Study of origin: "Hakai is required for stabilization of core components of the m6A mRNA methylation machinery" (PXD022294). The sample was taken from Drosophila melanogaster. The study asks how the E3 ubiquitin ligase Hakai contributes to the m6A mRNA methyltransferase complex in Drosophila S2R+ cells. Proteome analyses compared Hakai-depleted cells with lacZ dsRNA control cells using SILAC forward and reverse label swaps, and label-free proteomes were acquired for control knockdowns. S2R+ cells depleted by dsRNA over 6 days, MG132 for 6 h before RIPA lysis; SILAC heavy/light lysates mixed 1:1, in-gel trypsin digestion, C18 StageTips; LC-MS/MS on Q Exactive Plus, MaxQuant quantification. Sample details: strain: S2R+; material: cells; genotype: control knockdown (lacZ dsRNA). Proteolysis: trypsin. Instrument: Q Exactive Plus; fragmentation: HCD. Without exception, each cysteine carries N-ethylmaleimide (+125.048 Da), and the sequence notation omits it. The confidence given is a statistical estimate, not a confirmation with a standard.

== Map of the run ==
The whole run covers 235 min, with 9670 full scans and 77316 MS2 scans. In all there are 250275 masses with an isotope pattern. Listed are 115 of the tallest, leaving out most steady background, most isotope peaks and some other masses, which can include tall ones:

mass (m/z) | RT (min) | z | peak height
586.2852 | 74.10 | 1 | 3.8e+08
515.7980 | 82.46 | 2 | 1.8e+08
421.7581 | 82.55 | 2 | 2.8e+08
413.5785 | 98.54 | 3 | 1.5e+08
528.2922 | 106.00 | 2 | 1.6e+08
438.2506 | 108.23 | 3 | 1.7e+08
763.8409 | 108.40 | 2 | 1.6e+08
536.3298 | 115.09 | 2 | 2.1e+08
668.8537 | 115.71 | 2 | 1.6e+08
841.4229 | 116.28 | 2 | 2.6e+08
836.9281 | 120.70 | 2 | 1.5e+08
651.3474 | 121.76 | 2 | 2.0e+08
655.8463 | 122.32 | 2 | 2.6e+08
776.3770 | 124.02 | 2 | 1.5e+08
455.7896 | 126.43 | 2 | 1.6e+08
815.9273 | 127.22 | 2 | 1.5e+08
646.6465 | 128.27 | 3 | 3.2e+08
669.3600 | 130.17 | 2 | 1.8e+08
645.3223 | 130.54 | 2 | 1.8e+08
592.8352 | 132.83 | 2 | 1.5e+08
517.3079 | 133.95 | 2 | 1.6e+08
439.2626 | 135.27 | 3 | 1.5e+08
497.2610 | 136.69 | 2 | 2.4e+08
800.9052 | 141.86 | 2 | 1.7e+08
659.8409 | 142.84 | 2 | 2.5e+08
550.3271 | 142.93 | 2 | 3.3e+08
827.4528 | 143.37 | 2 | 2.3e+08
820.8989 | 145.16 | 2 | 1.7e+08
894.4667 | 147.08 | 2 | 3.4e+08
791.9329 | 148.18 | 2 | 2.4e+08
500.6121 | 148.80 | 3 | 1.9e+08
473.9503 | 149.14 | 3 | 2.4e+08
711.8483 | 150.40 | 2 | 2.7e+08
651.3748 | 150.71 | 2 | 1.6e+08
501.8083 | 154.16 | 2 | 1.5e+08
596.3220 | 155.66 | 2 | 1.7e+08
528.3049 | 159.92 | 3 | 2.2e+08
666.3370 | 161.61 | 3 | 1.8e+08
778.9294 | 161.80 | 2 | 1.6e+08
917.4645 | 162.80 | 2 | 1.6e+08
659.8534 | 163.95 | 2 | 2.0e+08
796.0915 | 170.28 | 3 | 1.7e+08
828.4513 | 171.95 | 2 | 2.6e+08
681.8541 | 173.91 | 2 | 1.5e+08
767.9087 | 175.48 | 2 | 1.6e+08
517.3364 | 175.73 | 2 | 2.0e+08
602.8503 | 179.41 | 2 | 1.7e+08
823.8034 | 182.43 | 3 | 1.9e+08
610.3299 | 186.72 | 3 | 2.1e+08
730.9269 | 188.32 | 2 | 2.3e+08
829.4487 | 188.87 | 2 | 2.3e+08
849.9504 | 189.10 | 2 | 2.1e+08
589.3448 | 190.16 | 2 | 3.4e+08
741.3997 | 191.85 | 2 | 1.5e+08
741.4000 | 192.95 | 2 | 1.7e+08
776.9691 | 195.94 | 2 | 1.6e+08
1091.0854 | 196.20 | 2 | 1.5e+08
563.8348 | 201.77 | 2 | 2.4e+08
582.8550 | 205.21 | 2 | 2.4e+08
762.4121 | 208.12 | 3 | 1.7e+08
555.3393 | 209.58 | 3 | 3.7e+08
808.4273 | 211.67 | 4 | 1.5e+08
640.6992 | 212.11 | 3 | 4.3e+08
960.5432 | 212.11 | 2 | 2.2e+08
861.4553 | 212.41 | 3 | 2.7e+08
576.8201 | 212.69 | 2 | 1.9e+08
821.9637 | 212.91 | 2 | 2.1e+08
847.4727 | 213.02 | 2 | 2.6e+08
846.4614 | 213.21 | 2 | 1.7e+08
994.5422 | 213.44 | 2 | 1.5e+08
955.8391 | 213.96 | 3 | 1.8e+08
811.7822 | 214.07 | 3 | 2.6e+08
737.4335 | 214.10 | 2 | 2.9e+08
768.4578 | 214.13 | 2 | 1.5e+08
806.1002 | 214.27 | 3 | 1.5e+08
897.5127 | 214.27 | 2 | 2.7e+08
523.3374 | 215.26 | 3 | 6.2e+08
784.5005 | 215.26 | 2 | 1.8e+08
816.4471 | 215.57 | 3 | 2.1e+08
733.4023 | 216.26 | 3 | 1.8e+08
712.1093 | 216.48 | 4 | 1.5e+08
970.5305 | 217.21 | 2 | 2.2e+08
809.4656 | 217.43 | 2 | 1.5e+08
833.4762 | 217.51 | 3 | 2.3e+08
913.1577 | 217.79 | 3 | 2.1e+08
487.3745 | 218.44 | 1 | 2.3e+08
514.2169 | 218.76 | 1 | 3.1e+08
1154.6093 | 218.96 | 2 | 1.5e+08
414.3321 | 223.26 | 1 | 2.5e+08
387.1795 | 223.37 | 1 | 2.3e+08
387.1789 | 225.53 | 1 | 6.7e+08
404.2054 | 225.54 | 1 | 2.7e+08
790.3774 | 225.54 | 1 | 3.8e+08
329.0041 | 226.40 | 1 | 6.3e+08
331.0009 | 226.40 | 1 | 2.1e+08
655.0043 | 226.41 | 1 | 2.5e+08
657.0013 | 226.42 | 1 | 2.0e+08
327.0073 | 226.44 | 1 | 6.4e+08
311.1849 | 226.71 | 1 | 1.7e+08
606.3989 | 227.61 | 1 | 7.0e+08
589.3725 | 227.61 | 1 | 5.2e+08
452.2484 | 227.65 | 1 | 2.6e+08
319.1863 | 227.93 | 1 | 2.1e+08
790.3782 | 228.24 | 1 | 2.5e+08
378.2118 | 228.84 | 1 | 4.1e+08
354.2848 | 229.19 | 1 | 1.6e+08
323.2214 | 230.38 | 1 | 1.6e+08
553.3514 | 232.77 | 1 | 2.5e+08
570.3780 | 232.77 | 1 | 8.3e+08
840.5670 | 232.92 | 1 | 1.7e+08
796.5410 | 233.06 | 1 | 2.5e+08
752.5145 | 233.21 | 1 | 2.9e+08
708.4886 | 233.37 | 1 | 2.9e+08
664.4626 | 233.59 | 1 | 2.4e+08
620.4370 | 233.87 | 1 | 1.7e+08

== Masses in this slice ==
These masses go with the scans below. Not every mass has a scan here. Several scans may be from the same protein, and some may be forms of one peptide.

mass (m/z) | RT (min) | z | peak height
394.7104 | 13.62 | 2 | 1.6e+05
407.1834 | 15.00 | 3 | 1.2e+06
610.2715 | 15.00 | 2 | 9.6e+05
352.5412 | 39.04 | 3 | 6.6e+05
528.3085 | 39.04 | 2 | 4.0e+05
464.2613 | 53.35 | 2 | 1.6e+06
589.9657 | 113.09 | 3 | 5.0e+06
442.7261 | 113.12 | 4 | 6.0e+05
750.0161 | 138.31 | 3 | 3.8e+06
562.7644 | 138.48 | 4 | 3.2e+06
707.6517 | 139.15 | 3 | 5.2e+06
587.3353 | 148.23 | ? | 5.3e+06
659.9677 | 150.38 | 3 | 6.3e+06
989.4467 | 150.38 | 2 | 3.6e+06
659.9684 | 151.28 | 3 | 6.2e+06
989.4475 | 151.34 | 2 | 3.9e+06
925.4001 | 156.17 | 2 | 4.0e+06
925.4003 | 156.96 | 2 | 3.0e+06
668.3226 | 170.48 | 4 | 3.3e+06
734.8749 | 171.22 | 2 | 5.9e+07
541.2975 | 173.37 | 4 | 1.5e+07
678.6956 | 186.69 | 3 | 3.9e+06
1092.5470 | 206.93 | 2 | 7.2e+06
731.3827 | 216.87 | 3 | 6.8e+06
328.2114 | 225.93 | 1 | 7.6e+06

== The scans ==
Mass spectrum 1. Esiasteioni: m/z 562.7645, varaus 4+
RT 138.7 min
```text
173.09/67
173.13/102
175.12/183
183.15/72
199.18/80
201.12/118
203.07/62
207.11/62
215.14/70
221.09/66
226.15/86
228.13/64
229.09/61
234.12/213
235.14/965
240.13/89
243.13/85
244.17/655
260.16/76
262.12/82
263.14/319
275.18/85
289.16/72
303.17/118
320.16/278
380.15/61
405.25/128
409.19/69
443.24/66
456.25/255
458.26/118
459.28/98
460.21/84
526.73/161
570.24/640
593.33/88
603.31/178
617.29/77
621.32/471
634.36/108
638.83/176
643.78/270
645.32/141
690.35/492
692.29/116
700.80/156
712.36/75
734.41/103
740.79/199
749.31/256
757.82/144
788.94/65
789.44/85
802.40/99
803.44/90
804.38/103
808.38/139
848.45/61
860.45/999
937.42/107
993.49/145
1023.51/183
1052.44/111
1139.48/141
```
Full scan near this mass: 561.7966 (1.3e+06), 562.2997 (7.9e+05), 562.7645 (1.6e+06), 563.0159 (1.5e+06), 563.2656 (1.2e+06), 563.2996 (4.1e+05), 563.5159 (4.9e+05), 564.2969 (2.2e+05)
Call: KLSEYINNFSDEYCKNR
How sure: 99%
Source protein: Nucleoprotein TPR (Mgtor, A1Z8P9)
Annotated peaks: {"175.12": "y1", "289.16": "y2", "380.15": "internal SEY", "458.26": "b4", "460.21": "y6-H2O++", "526.73": "y7++", "570.24": "y8++", "593.33": "a5", "603.31": "b5-H2O", "621.32": "b5", "643.78": "y9++", "645.32": "y4", "692.29": "y10-NH3++", "700.80": "y10++", "734.41": "b6", "749.31": "y11-NH3++", "757.82": "y11++", "808.38": "y5", "848.45": "b7", "937.42": "y6", "1052.44": "y7", "1139.48": "y8"}

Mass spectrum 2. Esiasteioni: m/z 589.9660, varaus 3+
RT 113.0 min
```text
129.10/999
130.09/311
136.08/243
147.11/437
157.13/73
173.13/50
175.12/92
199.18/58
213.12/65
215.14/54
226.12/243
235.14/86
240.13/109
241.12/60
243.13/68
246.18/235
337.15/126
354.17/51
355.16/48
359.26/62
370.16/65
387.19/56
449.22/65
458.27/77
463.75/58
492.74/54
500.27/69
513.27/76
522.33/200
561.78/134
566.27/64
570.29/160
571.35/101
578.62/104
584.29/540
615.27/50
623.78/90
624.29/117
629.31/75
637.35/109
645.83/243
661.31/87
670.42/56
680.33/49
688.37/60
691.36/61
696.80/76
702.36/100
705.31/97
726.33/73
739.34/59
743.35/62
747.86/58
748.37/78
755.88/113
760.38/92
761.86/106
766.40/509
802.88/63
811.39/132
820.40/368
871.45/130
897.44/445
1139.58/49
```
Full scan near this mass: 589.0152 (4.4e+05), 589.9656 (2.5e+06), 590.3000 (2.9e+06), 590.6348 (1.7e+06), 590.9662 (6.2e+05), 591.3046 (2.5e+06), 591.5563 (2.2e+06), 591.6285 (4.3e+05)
Call: KEELENKMEDYLVK
How sure: 99%
Source protein: Nucleoprotein TPR (Mgtor, A1Z8P9)
Annotated peaks: {"129.10": "y1-H2O", "130.09": "y1-NH3", "136.08": "immonium Y", "147.11": "y1", "215.14": "internal EL-CO", "240.13": "b2-H2O", "241.12": "b2-NH3", "243.13": "internal EL", "246.18": "y2", "359.26": "y3", "370.16": "b3-NH3", "387.19": "b3", "449.22": "y7++", "492.74": "b8-H2O++", "500.27": "b4", "513.27": "y8++", "522.33": "y4", "561.78": "y9-NH3++", "566.27": "b9++", "570.29": "y9++", "584.29": "parent-NH3+++", "615.27": "b10-NH3++", "623.78": "b10++", "624.29": "b10++ isotope", "629.31": "b5", "637.35": "y5", "691.36": "y11++", "696.80": "b11-NH3++", "705.31": "b11++", "726.33": "b6-NH3", "743.35": "b6", "755.88": "y12++", "761.86": "b12++", "766.40": "y6", "802.88": "b13-NH3++", "811.39": "b13++", "820.40": "y13++", "871.45": "b7", "897.44": "y7", "1139.58": "y9"}

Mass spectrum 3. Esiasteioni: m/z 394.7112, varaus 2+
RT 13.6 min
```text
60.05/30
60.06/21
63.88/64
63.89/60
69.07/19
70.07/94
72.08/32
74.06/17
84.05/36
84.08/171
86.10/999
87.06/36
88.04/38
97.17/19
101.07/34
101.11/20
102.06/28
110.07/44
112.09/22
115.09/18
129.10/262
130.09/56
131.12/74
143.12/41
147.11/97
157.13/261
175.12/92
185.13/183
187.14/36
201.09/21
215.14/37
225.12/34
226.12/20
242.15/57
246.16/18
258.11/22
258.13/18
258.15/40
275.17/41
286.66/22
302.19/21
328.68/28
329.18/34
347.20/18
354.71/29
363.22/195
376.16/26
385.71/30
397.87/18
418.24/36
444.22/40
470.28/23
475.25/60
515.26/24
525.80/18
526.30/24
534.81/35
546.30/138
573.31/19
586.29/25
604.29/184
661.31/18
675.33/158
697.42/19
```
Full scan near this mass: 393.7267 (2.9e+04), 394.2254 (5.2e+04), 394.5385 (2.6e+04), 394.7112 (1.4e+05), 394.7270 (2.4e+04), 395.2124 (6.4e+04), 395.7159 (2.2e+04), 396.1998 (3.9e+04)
Call: LAEAEQK
How sure: 99%
Source protein: Nucleoprotein TPR (Mgtor, A1Z8P9)
Annotated peaks: {"84.05": "immonium E-H2O", "84.08": "immonium K-NH3", "86.10": "immonium L/I", "101.07": "immonium Q", "101.11": "immonium K", "102.06": "immonium E", "129.10": "y1-H2O", "130.09": "y1-NH3", "147.11": "y1", "157.13": "a2", "185.13": "b2", "201.09": "internal AE", "258.11": "internal EQ", "258.15": "y2-NH3", "275.17": "y2", "385.71": "parent-H2O++", "475.25": "y4", "586.29": "y5-H2O", "604.29": "y5", "675.33": "y6"}

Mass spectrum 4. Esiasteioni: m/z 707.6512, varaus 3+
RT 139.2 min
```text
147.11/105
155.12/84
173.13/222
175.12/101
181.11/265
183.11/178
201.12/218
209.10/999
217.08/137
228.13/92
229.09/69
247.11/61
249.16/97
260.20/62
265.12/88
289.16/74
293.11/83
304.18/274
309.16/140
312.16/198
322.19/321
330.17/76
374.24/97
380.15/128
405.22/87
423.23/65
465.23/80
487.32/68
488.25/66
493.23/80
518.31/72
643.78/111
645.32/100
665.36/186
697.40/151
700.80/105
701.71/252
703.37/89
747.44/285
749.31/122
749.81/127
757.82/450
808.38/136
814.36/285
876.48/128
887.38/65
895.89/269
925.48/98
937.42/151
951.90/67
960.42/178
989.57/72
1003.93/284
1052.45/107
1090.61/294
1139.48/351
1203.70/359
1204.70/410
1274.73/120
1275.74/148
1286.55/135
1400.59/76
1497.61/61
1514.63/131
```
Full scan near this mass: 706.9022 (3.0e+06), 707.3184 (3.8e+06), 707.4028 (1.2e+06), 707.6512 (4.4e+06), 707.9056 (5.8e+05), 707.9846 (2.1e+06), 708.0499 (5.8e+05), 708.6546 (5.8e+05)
Call: LSEYINNFSDEYCKNR selected as M+1
How sure: 99%
Source protein: Nucleoprotein TPR (Mgtor, A1Z8P9)
Annotated peaks: {"173.13": "a2", "175.12": "y1", "183.11": "b2-H2O", "201.12": "b2", "217.08": "internal SE", "228.13": "internal IN", "229.09": "internal NN", "265.12": "internal EY-CO", "289.16": "y2", "293.11": "internal EY", "312.16": "b3-H2O", "330.17": "b3", "380.15": "internal SEY", "465.23": "a4", "493.23": "b4", "643.78": "y9++", "645.32": "y4", "700.80": "y10++", "749.31": "y11-NH3++", "749.81": "y11-NH3++ isotope", "757.82": "y11++", "808.38": "y5", "814.36": "y12++", "887.38": "y13-NH3++", "895.89": "y13++", "937.42": "y6", "951.90": "y14-NH3++", "960.42": "y14++", "1003.93": "y15++", "1052.45": "y7", "1139.48": "y8", "1286.55": "y9", "1400.59": "y10", "1497.61": "y11-NH3", "1514.63": "y11"}

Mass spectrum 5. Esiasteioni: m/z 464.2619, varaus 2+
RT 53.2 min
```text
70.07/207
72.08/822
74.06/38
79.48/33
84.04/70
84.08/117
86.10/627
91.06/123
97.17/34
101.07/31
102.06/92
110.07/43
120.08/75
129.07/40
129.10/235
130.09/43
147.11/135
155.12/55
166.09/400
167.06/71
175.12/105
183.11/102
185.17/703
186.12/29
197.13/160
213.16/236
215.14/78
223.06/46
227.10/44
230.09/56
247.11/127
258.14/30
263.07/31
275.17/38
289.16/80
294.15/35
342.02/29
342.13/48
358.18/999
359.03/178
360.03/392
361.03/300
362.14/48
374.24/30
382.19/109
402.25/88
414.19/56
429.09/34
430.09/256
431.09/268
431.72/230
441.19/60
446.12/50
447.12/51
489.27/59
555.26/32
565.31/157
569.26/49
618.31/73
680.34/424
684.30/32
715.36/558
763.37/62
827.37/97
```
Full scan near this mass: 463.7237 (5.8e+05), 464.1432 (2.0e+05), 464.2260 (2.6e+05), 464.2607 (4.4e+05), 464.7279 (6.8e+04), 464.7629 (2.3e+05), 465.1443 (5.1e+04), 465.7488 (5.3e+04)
Call: LVPEDVQK
How sure: 95%
Source protein: Nucleoprotein TPR (Mgtor, A1Z8P9)
Annotated peaks: {"70.07": "immonium P", "72.08": "immonium V", "84.04": "immonium E-H2O", "84.08": "immonium K-NH3", "86.10": "immonium L/I", "101.07": "immonium Q", "102.06": "immonium E", "129.10": "y1-H2O", "130.09": "y1-NH3", "147.11": "y1", "185.17": "a2", "197.13": "internal VP", "213.16": "b2", "227.10": "internal PE", "258.14": "y2-NH3", "275.17": "y2", "342.13": "internal PED", "358.18": "y6++", "374.24": "y3", "441.19": "internal VPED", "489.27": "y4", "569.26": "internal PEDVQ", "618.31": "y5", "715.36": "y6"}
Apparently also in the isolation window: VM(ox)DYINR, charge 2, m/z 463.72; its peaks: y1 175.12, b2 247.11, y2 289.16, b3 362.14, y3 402.25, y4 565.31, y5 680.34, y6 827.37

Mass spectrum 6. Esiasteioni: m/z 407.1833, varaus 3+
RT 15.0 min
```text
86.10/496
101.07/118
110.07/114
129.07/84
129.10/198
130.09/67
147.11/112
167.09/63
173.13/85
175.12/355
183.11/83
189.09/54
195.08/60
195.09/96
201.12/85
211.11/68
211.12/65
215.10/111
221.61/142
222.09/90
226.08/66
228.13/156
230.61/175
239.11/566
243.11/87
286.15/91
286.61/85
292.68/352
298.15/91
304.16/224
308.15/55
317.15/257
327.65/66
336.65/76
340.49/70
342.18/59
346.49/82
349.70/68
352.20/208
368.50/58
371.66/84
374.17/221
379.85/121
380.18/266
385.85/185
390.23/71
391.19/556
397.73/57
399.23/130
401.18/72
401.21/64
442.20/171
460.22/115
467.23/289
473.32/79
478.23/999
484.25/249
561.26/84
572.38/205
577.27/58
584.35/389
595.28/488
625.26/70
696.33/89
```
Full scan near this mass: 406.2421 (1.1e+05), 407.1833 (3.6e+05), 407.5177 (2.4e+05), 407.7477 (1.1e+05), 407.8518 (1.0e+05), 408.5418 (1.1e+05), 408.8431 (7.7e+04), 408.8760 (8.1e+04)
Call: THLDQM(ox)SSER
How sure: 99%
Source protein: Nucleoprotein TPR (Mgtor, A1Z8P9)
Annotated peaks: {"86.10": "immonium L/I", "101.07": "immonium Q", "110.07": "immonium H", "175.12": "y1", "211.12": "a2", "230.61": "y4-H2O++", "239.11": "b2", "286.15": "y2-H2O", "298.15": "b5++", "304.16": "y2", "352.20": "b3", "371.66": "b6++", "385.85": "parent-CH4SO+++", "391.19": "y3", "401.18": "parent-H2O+++", "460.22": "y4-H2O", "467.23": "b4", "478.23": "y4", "561.26": "y5-CH4SO", "577.27": "b5-H2O", "595.28": "b5", "625.26": "y5"}

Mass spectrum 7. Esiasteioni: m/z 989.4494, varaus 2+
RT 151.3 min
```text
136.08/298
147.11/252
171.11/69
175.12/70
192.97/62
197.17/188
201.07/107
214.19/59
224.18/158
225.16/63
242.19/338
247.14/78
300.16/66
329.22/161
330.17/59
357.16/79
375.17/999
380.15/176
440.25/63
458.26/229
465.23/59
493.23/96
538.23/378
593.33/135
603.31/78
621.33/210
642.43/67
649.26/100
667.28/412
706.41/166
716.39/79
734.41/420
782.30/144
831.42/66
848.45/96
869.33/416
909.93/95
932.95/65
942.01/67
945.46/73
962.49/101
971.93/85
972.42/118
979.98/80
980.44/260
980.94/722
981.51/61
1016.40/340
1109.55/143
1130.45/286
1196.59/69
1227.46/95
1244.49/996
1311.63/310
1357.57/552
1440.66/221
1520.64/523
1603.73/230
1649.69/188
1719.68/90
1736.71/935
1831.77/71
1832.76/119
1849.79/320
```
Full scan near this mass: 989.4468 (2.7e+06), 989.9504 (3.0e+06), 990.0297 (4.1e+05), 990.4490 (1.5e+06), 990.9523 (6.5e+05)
Compared with scan 1, this peptide measures about 270.14 Da lighter. Shared peaks include scan 1's b4, b5, b6 and b7. Moved by the same mass: scan 1's y4 to 375.17 (y2 here), y5 to 538.23 (y3 here), y6 to 667.28 (y4 here), y7 to 782.30 (y5 here), y8 to 869.33 (y6 here).
Call: KLSEYINNFSDEYCK
How sure: 99%
Source protein: Nucleoprotein TPR (Mgtor, A1Z8P9)
Annotated peaks: {"136.08": "immonium Y", "147.11": "y1", "214.19": "a2", "224.18": "b2-H2O", "225.16": "b2-NH3", "242.19": "b2", "329.22": "b3", "330.17": "internal LSE", "357.16": "y2-H2O", "375.17": "y2", "380.15": "internal SEY", "440.25": "b4-H2O", "458.26": "b4", "493.23": "internal LSEY", "538.23": "y3", "593.33": "a5", "603.31": "b5-H2O", "621.33": "b5", "649.26": "y4-H2O", "667.28": "y4", "706.41": "a6", "716.39": "b6-H2O", "734.41": "b6", "782.30": "y5", "831.42": "b7-NH3", "848.45": "b7", "869.33": "y6", "945.46": "b8-NH3", "962.49": "b8", "980.44": "parent-H2O++", "980.94": "parent-NH3++", "1016.40": "y7", "1109.55": "b9", "1130.45": "y8", "1196.59": "b10", "1227.46": "y9-NH3", "1244.49": "y9", "1311.63": "b11", "1357.57": "y10", "1440.66": "b12", "1520.64": "y11", "1603.73": "b13", "1649.69": "y12", "1719.68": "y13-NH3", "1736.71": "y13", "1832.76": "y14-NH3", "1849.79": "y14"}

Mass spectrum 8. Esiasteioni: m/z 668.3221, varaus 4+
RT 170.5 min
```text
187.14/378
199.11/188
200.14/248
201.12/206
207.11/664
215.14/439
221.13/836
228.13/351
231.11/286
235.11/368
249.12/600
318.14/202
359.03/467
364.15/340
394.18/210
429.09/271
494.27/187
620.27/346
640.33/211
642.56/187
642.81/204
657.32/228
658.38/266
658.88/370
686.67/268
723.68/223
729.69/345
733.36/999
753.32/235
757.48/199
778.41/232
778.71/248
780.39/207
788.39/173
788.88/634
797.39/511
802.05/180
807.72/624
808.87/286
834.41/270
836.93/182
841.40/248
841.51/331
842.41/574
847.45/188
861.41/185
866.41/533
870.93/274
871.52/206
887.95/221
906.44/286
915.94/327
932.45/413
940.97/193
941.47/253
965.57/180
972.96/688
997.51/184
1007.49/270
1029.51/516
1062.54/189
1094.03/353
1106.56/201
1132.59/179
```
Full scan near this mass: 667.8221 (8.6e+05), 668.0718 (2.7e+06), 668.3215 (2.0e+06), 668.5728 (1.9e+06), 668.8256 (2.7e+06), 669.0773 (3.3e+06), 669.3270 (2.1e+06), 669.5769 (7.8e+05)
Call: FTSFELNVNELRTHLDQM(ox)SSER selected as M+1
How sure: 90%
Source protein: Nucleoprotein TPR (Mgtor, A1Z8P9)
Annotated peaks: {"221.13": "a2", "231.11": "b2-H2O", "249.12": "b2", "318.14": "b3-H2O", "364.15": "internal SFE", "686.67": "y17+++", "729.69": "y18+++", "753.32": "y6", "778.71": "y19+++", "807.72": "y20+++", "834.41": "y14-CH4SO++", "841.40": "y21+++", "866.41": "y14++", "915.94": "y15++", "940.97": "y16-CH4SO++", "941.47": "y16-CH4SO++ isotope", "972.96": "y16++", "997.51": "y17-CH4SO++", "1029.51": "y17++", "1094.03": "y18++"}

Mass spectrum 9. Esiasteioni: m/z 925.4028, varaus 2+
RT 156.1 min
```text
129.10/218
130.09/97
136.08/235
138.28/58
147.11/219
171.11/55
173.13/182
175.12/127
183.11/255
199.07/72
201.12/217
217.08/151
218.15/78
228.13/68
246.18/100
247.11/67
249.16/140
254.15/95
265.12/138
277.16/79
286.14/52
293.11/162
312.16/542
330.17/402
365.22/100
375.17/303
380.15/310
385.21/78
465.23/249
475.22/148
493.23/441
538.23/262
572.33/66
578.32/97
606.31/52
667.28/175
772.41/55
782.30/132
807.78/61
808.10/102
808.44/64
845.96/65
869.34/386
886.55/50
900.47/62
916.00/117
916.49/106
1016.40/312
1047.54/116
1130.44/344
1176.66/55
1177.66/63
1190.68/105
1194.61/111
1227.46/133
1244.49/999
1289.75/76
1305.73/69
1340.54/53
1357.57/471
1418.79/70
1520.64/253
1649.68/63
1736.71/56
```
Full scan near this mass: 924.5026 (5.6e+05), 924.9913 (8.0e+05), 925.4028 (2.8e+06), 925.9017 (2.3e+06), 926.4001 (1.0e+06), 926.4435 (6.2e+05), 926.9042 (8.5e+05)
Compared with scan 7, the neutral mass is about 128.09 Da lighter. The peaks in common include that scan's y6, y7, y8, y9, y10, y11, y12 and y13. Shifted by that mass: that scan's b3 to 201.12 (b2 here), b4 to 330.17 (b3 here), b5 to 493.23 (b4 here), b6 to 606.31 (b5 here).
Call: LSEYINNFSDEYCK
How sure: 99%
Source protein: Nucleoprotein TPR (Mgtor, A1Z8P9)
Annotated peaks: {"129.10": "y1-H2O", "130.09": "y1-NH3", "136.08": "immonium Y", "147.11": "y1", "173.13": "a2", "183.11": "b2-H2O", "199.07": "internal SE-H2O", "201.12": "b2", "217.08": "internal SE", "228.13": "internal IN", "249.16": "internal YI-CO", "265.12": "internal EY-CO", "277.16": "internal YI", "293.11": "internal EY", "312.16": "b3-H2O", "330.17": "b3", "375.17": "y2", "380.15": "internal SEY", "465.23": "a4", "475.22": "b4-H2O", "493.23": "b4", "538.23": "y3", "578.32": "a5", "606.31": "b5", "667.28": "y4", "782.30": "y5", "869.34": "y6", "1016.40": "y7", "1130.44": "y8", "1227.46": "y9-NH3", "1244.49": "y9", "1340.54": "y10-NH3", "1357.57": "y10", "1520.64": "y11", "1649.68": "y12", "1736.71": "y13"}

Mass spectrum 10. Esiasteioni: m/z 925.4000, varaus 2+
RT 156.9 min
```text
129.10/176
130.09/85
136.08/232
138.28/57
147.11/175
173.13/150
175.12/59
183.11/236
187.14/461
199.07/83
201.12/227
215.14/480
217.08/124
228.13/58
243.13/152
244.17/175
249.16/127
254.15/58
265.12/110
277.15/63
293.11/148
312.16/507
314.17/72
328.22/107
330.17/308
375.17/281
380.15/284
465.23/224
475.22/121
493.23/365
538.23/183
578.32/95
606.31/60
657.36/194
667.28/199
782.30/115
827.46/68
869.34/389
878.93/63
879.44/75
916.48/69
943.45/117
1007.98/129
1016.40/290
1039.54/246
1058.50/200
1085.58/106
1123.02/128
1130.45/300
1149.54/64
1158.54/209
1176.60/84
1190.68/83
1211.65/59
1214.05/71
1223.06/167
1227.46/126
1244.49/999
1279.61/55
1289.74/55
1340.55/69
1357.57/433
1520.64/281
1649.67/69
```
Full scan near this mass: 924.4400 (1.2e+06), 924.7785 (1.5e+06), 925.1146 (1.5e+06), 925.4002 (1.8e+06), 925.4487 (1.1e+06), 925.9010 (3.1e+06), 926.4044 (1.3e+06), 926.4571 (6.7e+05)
Same precursor as scan 9. Recurring here: that scan's y5, y6, y7, y8, y9, y10, y11 and y12.
Call: LSEYINNFSDEYCK
How sure: 99%
Source protein: Nucleoprotein TPR (Mgtor, A1Z8P9)
Annotated peaks: {"129.10": "y1-H2O", "130.09": "y1-NH3", "136.08": "immonium Y", "147.11": "y1", "173.13": "a2", "183.11": "b2-H2O", "199.07": "internal SE-H2O", "201.12": "b2", "217.08": "internal SE", "228.13": "internal IN", "249.16": "internal YI-CO", "265.12": "internal EY-CO", "277.15": "internal YI", "293.11": "internal EY", "312.16": "b3-H2O", "330.17": "b3", "375.17": "y2", "380.15": "internal SEY", "465.23": "a4", "475.22": "b4-H2O", "493.23": "b4", "538.23": "y3", "578.32": "a5", "606.31": "b5", "667.28": "y4", "782.30": "y5", "869.34": "y6", "1016.40": "y7", "1130.45": "y8", "1227.46": "y9-NH3", "1244.49": "y9", "1340.55": "y10-NH3", "1357.57": "y10", "1520.64": "y11", "1649.67": "y12"}
Apparently also in the isolation window: TLLEAETEESESYIHPDGIPTNTPK, charge 3, m/z 924.45; its peaks: b2 215.14, y2 244.17, b3 328.22, y6 657.36, y8 827.46, y10 1039.54, y11 1176.60

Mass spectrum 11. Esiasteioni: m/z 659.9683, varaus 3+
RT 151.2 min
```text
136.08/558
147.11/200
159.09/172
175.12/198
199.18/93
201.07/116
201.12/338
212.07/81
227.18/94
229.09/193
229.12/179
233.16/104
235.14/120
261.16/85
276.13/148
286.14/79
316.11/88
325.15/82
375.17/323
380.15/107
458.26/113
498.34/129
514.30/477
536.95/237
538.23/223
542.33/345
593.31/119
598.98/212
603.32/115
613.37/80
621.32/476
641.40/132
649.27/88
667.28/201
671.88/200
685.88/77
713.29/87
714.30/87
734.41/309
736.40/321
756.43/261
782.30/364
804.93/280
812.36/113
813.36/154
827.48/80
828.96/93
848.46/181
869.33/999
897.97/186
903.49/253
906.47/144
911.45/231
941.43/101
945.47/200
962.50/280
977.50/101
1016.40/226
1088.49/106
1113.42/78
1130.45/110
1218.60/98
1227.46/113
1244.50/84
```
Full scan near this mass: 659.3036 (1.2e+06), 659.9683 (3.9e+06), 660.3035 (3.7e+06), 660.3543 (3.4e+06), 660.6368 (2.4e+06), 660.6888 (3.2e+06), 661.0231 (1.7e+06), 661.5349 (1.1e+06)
Same neutral mass as scan 7, at another charge and at about the same time. Recurring here: scan 7's y2, y3, y4, y5, y6, y7, y8 and y9.
Call: KLSEYINNFSDEYCK
How sure: 99%
Source protein: Nucleoprotein TPR (Mgtor, A1Z8P9)
Annotated peaks: {"136.08": "immonium Y", "147.11": "y1", "201.12": "internal LS", "229.09": "internal NN", "375.17": "y2", "380.15": "internal SEY", "458.26": "b4", "538.23": "y3", "603.32": "b5-H2O", "621.32": "b5", "649.27": "y4-H2O", "667.28": "y4", "734.41": "b6", "782.30": "y5", "848.46": "b7", "869.33": "y6", "945.47": "b8-NH3", "962.50": "b8", "1016.40": "y7", "1113.42": "y8-NH3", "1130.45": "y8", "1227.46": "y9-NH3", "1244.50": "y9"}

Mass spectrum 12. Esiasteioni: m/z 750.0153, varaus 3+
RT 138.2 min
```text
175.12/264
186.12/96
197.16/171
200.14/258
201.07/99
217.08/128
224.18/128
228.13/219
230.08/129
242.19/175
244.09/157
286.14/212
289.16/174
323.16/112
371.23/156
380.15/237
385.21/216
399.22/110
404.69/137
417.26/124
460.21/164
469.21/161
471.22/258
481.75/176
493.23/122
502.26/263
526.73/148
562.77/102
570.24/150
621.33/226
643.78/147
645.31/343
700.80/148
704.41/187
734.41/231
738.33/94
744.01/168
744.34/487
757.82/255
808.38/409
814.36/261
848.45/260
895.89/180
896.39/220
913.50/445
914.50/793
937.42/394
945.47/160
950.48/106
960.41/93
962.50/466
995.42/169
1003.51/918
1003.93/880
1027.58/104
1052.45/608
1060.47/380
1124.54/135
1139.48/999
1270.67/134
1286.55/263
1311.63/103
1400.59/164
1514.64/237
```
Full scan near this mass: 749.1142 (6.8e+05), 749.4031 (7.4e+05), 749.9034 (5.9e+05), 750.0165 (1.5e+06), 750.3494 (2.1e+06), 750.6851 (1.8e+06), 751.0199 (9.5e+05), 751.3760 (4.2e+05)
Same neutral mass as scan 1, in a different charge state. Recurring here: that scan's y6, y7, y7++, y8, y8++, y9++, y10++ and y11++.
Call: KLSEYINNFSDEYCKNR
How sure: 99%
Source protein: Nucleoprotein TPR (Mgtor, A1Z8P9)
Annotated peaks: {"175.12": "y1", "200.14": "internal IN-CO", "217.08": "internal SE", "224.18": "b2-H2O", "228.13": "internal IN", "242.19": "b2", "289.16": "y2", "323.16": "y4++", "380.15": "internal SEY", "404.69": "y5++", "417.26": "y3", "460.21": "y6-H2O++", "469.21": "y6++", "481.75": "b8++", "493.23": "internal LSEY", "526.73": "y7++", "570.24": "y8++", "621.33": "b5", "643.78": "y9++", "645.31": "y4", "700.80": "y10++", "734.41": "b6", "744.01": "parent-H2O+++", "744.34": "parent-NH3+++", "757.82": "y11++", "808.38": "y5", "814.36": "y12++", "848.45": "b7", "895.89": "y13++", "896.39": "y13++ isotope", "937.42": "y6", "945.47": "b8-NH3", "960.41": "y14++", "962.50": "b8", "995.42": "y15-NH3++", "1003.93": "y15++", "1052.45": "y7", "1060.47": "y16++", "1139.48": "y8", "1286.55": "y9", "1311.63": "b11", "1400.59": "y10", "1514.64": "y11"}

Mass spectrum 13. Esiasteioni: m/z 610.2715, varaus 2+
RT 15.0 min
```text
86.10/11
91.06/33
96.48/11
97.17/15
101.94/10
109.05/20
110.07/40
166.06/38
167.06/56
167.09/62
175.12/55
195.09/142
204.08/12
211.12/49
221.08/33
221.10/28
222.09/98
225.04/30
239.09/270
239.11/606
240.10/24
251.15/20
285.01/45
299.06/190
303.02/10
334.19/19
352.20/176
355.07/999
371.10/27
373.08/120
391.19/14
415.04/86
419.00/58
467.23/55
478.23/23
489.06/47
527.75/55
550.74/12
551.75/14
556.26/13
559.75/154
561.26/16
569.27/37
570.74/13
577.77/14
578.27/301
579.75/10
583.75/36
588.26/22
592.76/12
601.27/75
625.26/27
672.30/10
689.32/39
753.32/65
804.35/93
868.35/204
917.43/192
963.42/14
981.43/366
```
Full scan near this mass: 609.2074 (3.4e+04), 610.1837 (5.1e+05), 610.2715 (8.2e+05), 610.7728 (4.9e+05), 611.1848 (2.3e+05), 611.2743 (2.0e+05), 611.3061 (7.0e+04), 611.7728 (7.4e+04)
Same neutral mass as scan 6, in a different charge state and at about the same time. Shared peaks include scan 6's b2, b3, b4, y1, y3, y4 and y5.
Call: THLDQM(ox)SSER
How sure: 99%
Source protein: Nucleoprotein TPR (Mgtor, A1Z8P9)
Annotated peaks: {"86.10": "immonium L/I", "110.07": "immonium H", "175.12": "y1", "211.12": "a2", "221.10": "b2-H2O", "239.11": "b2", "334.19": "b3-H2O", "352.20": "b3", "391.19": "y3", "467.23": "b4", "478.23": "y4", "527.75": "y9-CH4SO++", "550.74": "y9-H2O++", "559.75": "y9++", "561.26": "y5-CH4SO", "578.27": "parent-CH4SO++", "601.27": "parent-H2O++", "625.26": "y5", "689.32": "y6-CH4SO", "753.32": "y6", "804.35": "y7-CH4SO", "868.35": "y7", "917.43": "y8-CH4SO", "963.42": "y8-H2O", "981.43": "y8"}

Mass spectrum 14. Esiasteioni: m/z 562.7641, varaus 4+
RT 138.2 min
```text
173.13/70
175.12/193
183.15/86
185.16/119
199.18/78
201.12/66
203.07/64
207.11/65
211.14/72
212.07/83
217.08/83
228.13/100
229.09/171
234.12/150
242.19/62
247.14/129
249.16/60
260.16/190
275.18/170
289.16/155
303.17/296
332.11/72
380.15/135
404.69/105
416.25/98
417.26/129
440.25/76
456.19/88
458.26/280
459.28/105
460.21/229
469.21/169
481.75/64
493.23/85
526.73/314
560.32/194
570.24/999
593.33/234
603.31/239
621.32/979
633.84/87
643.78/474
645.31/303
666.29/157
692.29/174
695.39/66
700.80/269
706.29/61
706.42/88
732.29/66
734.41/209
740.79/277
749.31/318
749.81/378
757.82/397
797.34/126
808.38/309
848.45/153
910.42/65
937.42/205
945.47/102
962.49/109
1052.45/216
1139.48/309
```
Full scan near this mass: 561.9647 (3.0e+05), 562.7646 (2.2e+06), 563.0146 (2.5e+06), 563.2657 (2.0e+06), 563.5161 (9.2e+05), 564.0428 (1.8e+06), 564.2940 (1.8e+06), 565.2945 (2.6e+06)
The same precursor as scan 1 and at about the same time. The peaks in common include that scan's y6, y7, y7++, y8, y8++, y9++, y10++ and y11++.
Call: KLSEYINNFSDEYCKNR
How sure: 99%
Source protein: Nucleoprotein TPR (Mgtor, A1Z8P9)
Annotated peaks: {"173.13": "internal LS-CO", "175.12": "y1", "201.12": "internal LS", "203.07": "internal SD", "217.08": "internal SE", "228.13": "internal IN", "229.09": "internal NN", "242.19": "b2", "289.16": "y2", "332.11": "internal SDE", "380.15": "internal SEY", "404.69": "y5++", "417.26": "y3", "440.25": "b4-H2O", "458.26": "b4", "460.21": "y6-H2O++", "469.21": "y6++", "481.75": "b8++", "493.23": "internal LSEY", "526.73": "y7++", "570.24": "y8++", "593.33": "a5", "603.31": "b5-H2O", "621.32": "b5", "643.78": "y9++", "645.31": "y4", "692.29": "y10-NH3++", "700.80": "y10++", "706.42": "a6", "734.41": "b6", "749.31": "y11-NH3++", "749.81": "y11-NH3++ isotope", "757.82": "y11++", "808.38": "y5", "848.45": "b7", "937.42": "y6", "945.47": "b8-NH3", "962.49": "b8", "1052.45": "y7", "1139.48": "y8"}

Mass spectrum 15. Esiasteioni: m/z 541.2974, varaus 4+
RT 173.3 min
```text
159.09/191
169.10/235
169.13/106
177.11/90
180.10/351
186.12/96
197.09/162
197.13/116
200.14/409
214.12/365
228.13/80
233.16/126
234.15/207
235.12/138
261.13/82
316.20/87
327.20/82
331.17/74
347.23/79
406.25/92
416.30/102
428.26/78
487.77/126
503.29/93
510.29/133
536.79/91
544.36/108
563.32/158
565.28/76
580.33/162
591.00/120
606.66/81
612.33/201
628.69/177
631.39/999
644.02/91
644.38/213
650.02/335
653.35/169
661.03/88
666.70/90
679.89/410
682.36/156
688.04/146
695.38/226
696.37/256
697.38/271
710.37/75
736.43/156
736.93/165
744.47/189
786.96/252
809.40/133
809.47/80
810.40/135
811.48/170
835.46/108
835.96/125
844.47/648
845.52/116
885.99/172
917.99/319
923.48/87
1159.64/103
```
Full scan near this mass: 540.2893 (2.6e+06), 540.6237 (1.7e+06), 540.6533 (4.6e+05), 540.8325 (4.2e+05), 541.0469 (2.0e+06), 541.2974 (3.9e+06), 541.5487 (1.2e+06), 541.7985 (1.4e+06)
Call: VNLM(ox)DTIAKGEQTISQLRK selected as M+1
How sure: 99%
Source protein: Nucleoprotein TPR (Mgtor, A1Z8P9)
Annotated peaks: {"186.12": "a2", "197.09": "b2-NH3", "200.14": "y3-NH3++", "214.12": "b2", "228.13": "internal NL", "261.13": "internal LM(ox)", "316.20": "y5++", "327.20": "b3", "416.30": "y3", "487.77": "y17++++", "536.79": "parent-NH3++++", "544.36": "y4", "563.32": "y15+++", "580.33": "y10++", "612.33": "y16+++", "631.39": "y5", "644.38": "y11++", "650.02": "y17+++", "679.89": "y12++", "688.04": "y18+++", "736.43": "y13++", "736.93": "y13++ isotope", "744.47": "y6", "786.96": "y14++", "835.46": "y15-H2O++", "835.96": "y15-NH3++", "844.47": "y15++", "845.52": "y7", "885.99": "y16-CH4SO++", "917.99": "y16++", "1159.64": "y10"}

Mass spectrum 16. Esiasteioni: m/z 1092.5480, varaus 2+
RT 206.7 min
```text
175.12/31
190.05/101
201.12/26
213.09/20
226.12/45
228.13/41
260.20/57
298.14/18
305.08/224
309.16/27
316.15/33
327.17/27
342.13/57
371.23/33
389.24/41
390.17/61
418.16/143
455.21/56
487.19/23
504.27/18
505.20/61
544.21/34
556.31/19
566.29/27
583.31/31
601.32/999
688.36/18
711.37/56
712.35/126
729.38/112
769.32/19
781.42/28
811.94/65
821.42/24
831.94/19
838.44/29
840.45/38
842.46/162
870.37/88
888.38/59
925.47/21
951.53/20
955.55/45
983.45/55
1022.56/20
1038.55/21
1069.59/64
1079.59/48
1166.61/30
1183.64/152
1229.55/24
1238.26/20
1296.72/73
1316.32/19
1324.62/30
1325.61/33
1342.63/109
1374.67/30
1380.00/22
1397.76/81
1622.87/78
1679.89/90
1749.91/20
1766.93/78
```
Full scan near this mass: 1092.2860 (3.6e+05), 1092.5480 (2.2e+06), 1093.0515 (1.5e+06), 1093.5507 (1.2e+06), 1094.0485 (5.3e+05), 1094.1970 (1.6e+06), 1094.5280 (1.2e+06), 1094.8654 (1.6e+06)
Call: (ac)-M(ox)DLSGPQTLNNILQPDELK
How sure: 99%
Source protein: Nucleoprotein TPR (Mgtor, A1Z8P9)
Annotated peaks: {"190.05": "b1", "201.12": "internal LS", "213.09": "internal PD", "226.12": "internal PQ", "228.13": "internal LN", "260.20": "y2", "298.14": "internal DLS-H2O", "305.08": "b2", "309.16": "internal PQT-H2O", "316.15": "internal DLS", "327.17": "internal PQT", "342.13": "internal PDE", "371.23": "y3-H2O", "389.24": "y3", "390.17": "a3", "418.16": "b3", "455.21": "internal PDEL", "487.19": "b4-H2O", "504.27": "y4", "505.20": "b4", "544.21": "b5-H2O", "583.31": "y5-H2O", "601.32": "y5", "711.37": "y6-H2O", "712.35": "y6-NH3", "729.38": "y6", "769.32": "b7-H2O", "811.94": "y14++", "831.94": "y15-NH3++", "840.45": "y15++", "842.46": "y7", "870.37": "b8-H2O", "888.38": "b8", "955.55": "y8", "983.45": "b9-H2O", "1069.59": "y9", "1166.61": "y10-NH3", "1183.64": "y10", "1229.55": "b11", "1296.72": "y11", "1324.62": "b12-H2O", "1325.61": "b12-NH3", "1342.63": "b12", "1397.76": "y12", "1622.87": "y14", "1679.89": "y15", "1749.91": "y16-NH3", "1766.93": "y16"}

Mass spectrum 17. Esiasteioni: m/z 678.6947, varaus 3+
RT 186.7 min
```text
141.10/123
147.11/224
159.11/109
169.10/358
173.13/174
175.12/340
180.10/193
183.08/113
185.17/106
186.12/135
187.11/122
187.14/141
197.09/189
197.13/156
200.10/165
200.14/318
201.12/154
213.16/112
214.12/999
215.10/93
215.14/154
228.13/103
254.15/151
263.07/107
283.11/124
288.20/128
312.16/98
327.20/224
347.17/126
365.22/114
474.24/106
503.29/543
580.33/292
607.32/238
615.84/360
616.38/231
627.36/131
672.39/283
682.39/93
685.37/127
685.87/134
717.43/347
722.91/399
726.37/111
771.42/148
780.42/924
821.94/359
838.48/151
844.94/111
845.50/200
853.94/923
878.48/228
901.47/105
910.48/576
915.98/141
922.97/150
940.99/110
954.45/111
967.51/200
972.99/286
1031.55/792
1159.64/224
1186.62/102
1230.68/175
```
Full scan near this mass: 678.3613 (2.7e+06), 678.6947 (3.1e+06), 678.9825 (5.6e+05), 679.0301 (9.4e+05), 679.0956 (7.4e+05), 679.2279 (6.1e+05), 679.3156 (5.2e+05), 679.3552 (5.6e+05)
Call: VNLM(ox)DTIAKGEQTISQLR selected as M+1
How sure: 99%
Source protein: Nucleoprotein TPR (Mgtor, A1Z8P9)
Annotated peaks: {"173.13": "internal IS-CO", "175.12": "y1", "186.12": "a2", "187.14": "internal TI-CO", "197.09": "b2-NH3", "197.13": "internal TI-H2O", "200.14": "internal AK", "201.12": "internal IS", "214.12": "b2", "215.14": "internal TI", "228.13": "internal NL", "263.07": "internal M(ox)D", "288.20": "y2", "327.20": "b3", "474.24": "b4", "503.29": "y4", "580.33": "y10++", "607.32": "y16+++", "615.84": "y11++", "616.38": "y5", "672.39": "y12++", "717.43": "y6", "722.91": "y13++", "771.42": "y14-H2O++", "780.42": "y14++", "821.94": "y15-CH4SO++", "844.94": "y15-H2O++", "853.94": "y15++", "878.48": "y16-CH4SO++", "901.47": "y16-H2O++", "910.48": "y16++", "967.51": "y17++", "1031.55": "y9", "1159.64": "y10", "1230.68": "y11"}

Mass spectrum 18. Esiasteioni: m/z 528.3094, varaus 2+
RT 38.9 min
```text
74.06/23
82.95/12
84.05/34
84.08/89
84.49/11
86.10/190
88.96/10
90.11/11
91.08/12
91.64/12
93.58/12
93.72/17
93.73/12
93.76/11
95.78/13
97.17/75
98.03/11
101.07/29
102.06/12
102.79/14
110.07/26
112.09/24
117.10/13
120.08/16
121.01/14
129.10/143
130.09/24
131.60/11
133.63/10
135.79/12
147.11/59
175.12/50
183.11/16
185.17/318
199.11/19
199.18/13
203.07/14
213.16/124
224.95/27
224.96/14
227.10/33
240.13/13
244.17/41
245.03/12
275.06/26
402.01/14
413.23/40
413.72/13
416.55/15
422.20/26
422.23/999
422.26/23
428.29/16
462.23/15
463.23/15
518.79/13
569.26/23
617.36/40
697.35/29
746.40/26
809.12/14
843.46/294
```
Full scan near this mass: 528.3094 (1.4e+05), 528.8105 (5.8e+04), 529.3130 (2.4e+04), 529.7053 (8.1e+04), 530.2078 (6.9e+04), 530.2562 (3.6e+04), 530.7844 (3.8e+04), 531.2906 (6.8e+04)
Against scan 5, the neutral mass is about 128.09 Da heavier. The peaks in common include that scan's b2 and y1. Moved by the same mass, divided by the ion's charge: scan 5's y4 to 617.36 (y5 here), y5 to 746.40 (y6 here), y6 to 843.46 (y7 here), y6++ to 422.23 (y7++ here).
Call: LVPEDVQKK
How sure: 85%
Close rivals: something unlisted [15%]
Source protein: Nucleoprotein TPR (Mgtor, A1Z8P9)
Annotated peaks: {"84.05": "immonium E-H2O", "84.08": "immonium K-NH3", "86.10": "immonium L/I", "101.07": "immonium Q", "102.06": "immonium E", "129.10": "y1-H2O", "130.09": "y1-NH3", "147.11": "y1", "185.17": "a2", "199.11": "internal PE-CO", "213.16": "b2", "227.10": "internal PE", "413.23": "y7-H2O++", "413.72": "y7-NH3++", "422.23": "y7++", "569.26": "internal PEDVQ", "617.36": "y5", "697.35": "internal PEDVQK", "746.40": "y6", "843.46": "y7"}

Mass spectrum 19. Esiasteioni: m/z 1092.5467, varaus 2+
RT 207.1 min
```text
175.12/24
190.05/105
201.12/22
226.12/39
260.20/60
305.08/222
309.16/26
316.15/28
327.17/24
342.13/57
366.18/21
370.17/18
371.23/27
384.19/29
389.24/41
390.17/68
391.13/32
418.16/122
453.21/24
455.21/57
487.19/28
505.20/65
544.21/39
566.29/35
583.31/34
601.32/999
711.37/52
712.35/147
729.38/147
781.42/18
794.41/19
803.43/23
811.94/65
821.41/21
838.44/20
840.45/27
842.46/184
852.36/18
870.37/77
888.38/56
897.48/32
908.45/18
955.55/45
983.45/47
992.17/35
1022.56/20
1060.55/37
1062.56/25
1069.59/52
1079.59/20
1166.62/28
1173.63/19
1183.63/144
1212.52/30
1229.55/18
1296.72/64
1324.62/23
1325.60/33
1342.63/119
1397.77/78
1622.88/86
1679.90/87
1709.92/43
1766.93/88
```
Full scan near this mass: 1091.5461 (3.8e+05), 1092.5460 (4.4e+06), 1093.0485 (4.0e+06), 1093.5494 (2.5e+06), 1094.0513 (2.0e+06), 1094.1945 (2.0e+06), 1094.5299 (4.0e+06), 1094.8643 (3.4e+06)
The same precursor as scan 16 and at about the same time. Recurring here: that scan's y10, y11, y12, y14, y14++, y15, y15++ and y16.
Call: (ac)-M(ox)DLSGPQTLNNILQPDELK
How sure: 99%
Source protein: Nucleoprotein TPR (Mgtor, A1Z8P9)
Annotated peaks: {"190.05": "b1", "201.12": "internal LS", "226.12": "internal PQ", "260.20": "y2", "305.08": "b2", "309.16": "internal PQT-H2O", "316.15": "internal DLS", "327.17": "internal PQT", "342.13": "internal PDE", "370.17": "internal SGPQ", "371.23": "y3-H2O", "384.19": "internal GPQT", "389.24": "y3", "390.17": "a3", "418.16": "b3", "455.21": "internal PDEL", "487.19": "b4-H2O", "505.20": "b4", "544.21": "b5-H2O", "583.31": "y5-H2O", "601.32": "y5", "711.37": "y6-H2O", "712.35": "y6-NH3", "729.38": "y6", "803.43": "y14-NH3++", "811.94": "y14++", "840.45": "y15++", "842.46": "y7", "870.37": "b8-H2O", "888.38": "b8", "955.55": "y8", "983.45": "b9-H2O", "1060.55": "parent-CH4SO++", "1069.59": "y9", "1183.63": "y10", "1212.52": "b11-NH3", "1229.55": "b11", "1296.72": "y11", "1324.62": "b12-H2O", "1325.60": "b12-NH3", "1342.63": "b12", "1397.77": "y12", "1622.88": "y14", "1679.90": "y15", "1766.93": "y16"}

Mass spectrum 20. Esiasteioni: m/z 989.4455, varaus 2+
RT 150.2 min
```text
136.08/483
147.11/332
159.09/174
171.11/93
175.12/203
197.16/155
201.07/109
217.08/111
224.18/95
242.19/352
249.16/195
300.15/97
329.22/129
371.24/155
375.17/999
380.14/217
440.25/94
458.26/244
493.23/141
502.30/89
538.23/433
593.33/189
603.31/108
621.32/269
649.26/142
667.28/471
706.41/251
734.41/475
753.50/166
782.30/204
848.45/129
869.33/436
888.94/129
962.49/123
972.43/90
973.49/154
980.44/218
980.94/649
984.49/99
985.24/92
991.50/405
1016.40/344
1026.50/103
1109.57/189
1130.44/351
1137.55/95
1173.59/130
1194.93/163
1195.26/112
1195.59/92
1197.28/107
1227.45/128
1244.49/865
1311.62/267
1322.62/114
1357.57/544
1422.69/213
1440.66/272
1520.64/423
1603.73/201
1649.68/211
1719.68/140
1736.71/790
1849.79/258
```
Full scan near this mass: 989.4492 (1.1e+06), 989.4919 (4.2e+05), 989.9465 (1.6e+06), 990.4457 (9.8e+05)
The same neutral mass as scan 11, at another charge. Shared peaks include scan 11's y2, y3, y4, y5, y6, y7, y8 and y9.
Call: KLSEYINNFSDEYCK
How sure: 99%
Source protein: Nucleoprotein TPR (Mgtor, A1Z8P9)
Annotated peaks: {"136.08": "immonium Y", "147.11": "y1", "217.08": "internal SE", "224.18": "b2-H2O", "242.19": "b2", "329.22": "b3", "375.17": "y2", "380.14": "internal SEY", "440.25": "b4-H2O", "458.26": "b4", "493.23": "internal LSEY", "538.23": "y3", "593.33": "a5", "603.31": "b5-H2O", "621.32": "b5", "649.26": "y4-H2O", "667.28": "y4", "706.41": "a6", "734.41": "b6", "782.30": "y5", "848.45": "b7", "869.33": "y6", "962.49": "b8", "980.44": "parent-H2O++", "980.94": "parent-NH3++", "1016.40": "y7", "1109.57": "b9", "1130.44": "y8", "1227.45": "y9-NH3", "1244.49": "y9", "1311.62": "b11", "1357.57": "y10", "1440.66": "b12", "1520.64": "y11", "1603.73": "b13", "1649.68": "y12", "1719.68": "y13-NH3", "1736.71": "y13", "1849.79": "y14"}

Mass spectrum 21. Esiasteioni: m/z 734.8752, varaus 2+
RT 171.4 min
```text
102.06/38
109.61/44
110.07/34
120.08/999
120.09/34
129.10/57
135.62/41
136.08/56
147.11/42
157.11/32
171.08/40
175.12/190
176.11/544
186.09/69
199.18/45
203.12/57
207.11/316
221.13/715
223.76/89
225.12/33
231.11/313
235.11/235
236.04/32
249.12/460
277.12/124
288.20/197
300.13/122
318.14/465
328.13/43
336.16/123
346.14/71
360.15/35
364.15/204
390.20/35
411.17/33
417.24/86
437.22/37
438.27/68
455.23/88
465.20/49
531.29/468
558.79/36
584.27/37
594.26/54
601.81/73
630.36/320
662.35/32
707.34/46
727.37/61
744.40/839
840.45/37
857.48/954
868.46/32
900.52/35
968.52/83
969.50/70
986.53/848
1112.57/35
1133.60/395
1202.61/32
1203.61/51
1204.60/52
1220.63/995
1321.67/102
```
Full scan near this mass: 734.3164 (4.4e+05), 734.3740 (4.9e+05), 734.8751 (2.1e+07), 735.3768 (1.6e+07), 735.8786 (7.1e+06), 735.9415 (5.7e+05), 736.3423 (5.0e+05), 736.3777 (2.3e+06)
Call: FTSFELNVNELR
How sure: 99%
Source protein: Nucleoprotein TPR (Mgtor, A1Z8P9)
Annotated peaks: {"102.06": "immonium E", "120.08": "immonium F", "157.11": "y1-H2O", "175.12": "y1", "207.11": "internal SF-CO", "221.13": "a2", "231.11": "b2-H2O", "235.11": "internal SF", "249.12": "b2", "277.12": "internal FE", "288.20": "y2", "318.14": "b3-H2O", "336.16": "b3", "346.14": "internal SFE-H2O", "364.15": "internal SFE", "390.20": "internal FEL", "417.24": "y3", "465.20": "internal TSFE", "531.29": "y4", "558.79": "y9-NH3++", "594.26": "b5-H2O", "601.81": "y10-H2O++", "630.36": "y5", "707.34": "b6-H2O", "727.37": "y6-NH3", "744.40": "y6", "840.45": "y7-NH3", "857.48": "y7", "968.52": "y8-H2O", "969.50": "y8-NH3", "986.53": "y8", "1133.60": "y9", "1202.61": "y10-H2O", "1203.61": "y10-NH3", "1204.60": "y10-NH3 isotope", "1220.63": "y10", "1321.67": "y11"}

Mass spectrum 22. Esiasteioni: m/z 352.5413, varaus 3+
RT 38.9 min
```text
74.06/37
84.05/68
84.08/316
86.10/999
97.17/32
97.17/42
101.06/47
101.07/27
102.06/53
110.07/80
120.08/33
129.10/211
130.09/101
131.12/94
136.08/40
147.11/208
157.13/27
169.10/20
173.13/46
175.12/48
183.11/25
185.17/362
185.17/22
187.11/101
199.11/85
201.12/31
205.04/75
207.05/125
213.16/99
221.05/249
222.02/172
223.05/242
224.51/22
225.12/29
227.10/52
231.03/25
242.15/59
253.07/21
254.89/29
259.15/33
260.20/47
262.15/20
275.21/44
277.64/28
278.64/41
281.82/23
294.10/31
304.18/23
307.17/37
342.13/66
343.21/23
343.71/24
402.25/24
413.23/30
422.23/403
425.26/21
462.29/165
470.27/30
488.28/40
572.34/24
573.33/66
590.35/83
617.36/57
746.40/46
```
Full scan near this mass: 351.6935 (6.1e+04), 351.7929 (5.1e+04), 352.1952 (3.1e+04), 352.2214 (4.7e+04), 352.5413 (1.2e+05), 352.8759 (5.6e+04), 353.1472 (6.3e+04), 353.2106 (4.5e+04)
Same neutral mass as scan 18, at another charge and at about the same time. The peaks in common include that scan's b2, y1, y5, y6 and y7++.
Call: LVPEDVQKK
How sure: 98%
Source protein: Nucleoprotein TPR (Mgtor, A1Z8P9)
Annotated peaks: {"74.06": "y1++", "84.05": "immonium E-H2O", "84.08": "immonium K-NH3", "86.10": "immonium L/I", "101.07": "immonium Q", "102.06": "immonium E", "129.10": "y1-H2O", "130.09": "y1-NH3", "147.11": "y1", "185.17": "a2", "199.11": "internal PE-CO", "213.16": "b2", "227.10": "internal PE", "275.21": "y2", "281.82": "y7+++", "342.13": "internal PED", "413.23": "y7-H2O++", "422.23": "y7++", "617.36": "y5", "746.40": "y6"}

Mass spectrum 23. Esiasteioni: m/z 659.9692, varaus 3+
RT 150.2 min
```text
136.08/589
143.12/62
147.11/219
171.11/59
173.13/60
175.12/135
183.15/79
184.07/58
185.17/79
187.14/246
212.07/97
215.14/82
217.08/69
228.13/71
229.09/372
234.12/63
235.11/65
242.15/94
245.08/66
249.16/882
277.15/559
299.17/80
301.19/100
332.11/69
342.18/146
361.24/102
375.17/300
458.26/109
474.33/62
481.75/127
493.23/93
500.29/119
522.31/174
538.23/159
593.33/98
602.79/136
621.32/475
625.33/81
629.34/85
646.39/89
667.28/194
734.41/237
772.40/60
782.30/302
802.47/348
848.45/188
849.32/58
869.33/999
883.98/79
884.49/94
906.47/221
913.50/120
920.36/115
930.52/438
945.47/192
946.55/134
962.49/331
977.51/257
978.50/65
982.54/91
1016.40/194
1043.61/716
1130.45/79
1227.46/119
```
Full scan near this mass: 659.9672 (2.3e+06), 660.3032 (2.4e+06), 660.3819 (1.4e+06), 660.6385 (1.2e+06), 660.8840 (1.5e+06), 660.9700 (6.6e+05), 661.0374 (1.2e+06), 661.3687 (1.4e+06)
Same neutral mass as scan 7, at another charge. Shared peaks include that scan's y1, y2, y3, y4, y5, y6, y7 and y8.
Call: KLSEYINNFSDEYCK
How sure: 99%
Source protein: Nucleoprotein TPR (Mgtor, A1Z8P9)
Annotated peaks: {"136.08": "immonium Y", "147.11": "y1", "332.11": "internal SDE", "342.18": "internal INN", "375.17": "y2", "458.26": "b4", "481.75": "b8++", "493.23": "internal LSEY", "538.23": "y3", "593.33": "a5", "621.32": "b5", "667.28": "y4", "734.41": "b6", "782.30": "y5", "848.45": "b7", "869.33": "y6", "945.47": "b8-NH3", "962.49": "b8", "1016.40": "y7", "1130.45": "y8", "1227.46": "y9-NH3"}

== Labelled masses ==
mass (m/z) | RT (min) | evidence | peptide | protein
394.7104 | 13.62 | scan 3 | LAEAEQK | Mgtor
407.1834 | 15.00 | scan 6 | THLDQM(ox)SSER | Mgtor
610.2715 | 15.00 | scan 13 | THLDQM(ox)SSER | Mgtor
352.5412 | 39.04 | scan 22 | LVPEDVQKK | Mgtor
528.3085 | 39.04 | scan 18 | LVPEDVQKK | Mgtor
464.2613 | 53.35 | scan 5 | LVPEDVQK | Mgtor
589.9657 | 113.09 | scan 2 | KEELENKMEDYLVK | Mgtor
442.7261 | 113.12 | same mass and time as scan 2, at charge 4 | KEELENKMEDYLVK | Mgtor
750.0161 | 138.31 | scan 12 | KLSEYINNFSDEYCKNR | Mgtor
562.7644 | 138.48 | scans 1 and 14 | KLSEYINNFSDEYCKNR | Mgtor
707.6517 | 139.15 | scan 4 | LSEYINNFSDEYCKNR selected as M+1 | Mgtor
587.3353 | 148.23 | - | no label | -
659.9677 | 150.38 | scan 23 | KLSEYINNFSDEYCK | Mgtor
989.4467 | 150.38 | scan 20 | KLSEYINNFSDEYCK | Mgtor
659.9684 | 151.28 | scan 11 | KLSEYINNFSDEYCK | Mgtor
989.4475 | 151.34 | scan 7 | KLSEYINNFSDEYCK | Mgtor
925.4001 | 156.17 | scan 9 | LSEYINNFSDEYCK | Mgtor
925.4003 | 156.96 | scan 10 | LSEYINNFSDEYCK | Mgtor
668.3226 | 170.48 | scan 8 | FTSFELNVNELRTHLDQM(ox)SSER selected as M+1 | Mgtor
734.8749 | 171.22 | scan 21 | FTSFELNVNELR | Mgtor
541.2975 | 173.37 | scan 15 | VNLM(ox)DTIAKGEQTISQLRK selected as M+1 | Mgtor
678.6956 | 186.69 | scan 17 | VNLM(ox)DTIAKGEQTISQLR selected as M+1 | Mgtor
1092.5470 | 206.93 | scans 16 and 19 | (ac)-M(ox)DLSGPQTLNNILQPDELK | Mgtor
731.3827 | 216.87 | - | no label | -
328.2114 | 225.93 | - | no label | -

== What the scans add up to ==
- Scans 1, 2, 3, 4, 5, 6, 7, 8, 9, 10, 11, 12, 13, 14, 15, 16, 17, 18, 19, 20, 21, 22 and 23: 14 peptides of Nucleoprotein TPR (Mgtor, A1Z8P9). These scans cover residues 1-44 and 50-111 of its 2346 residues.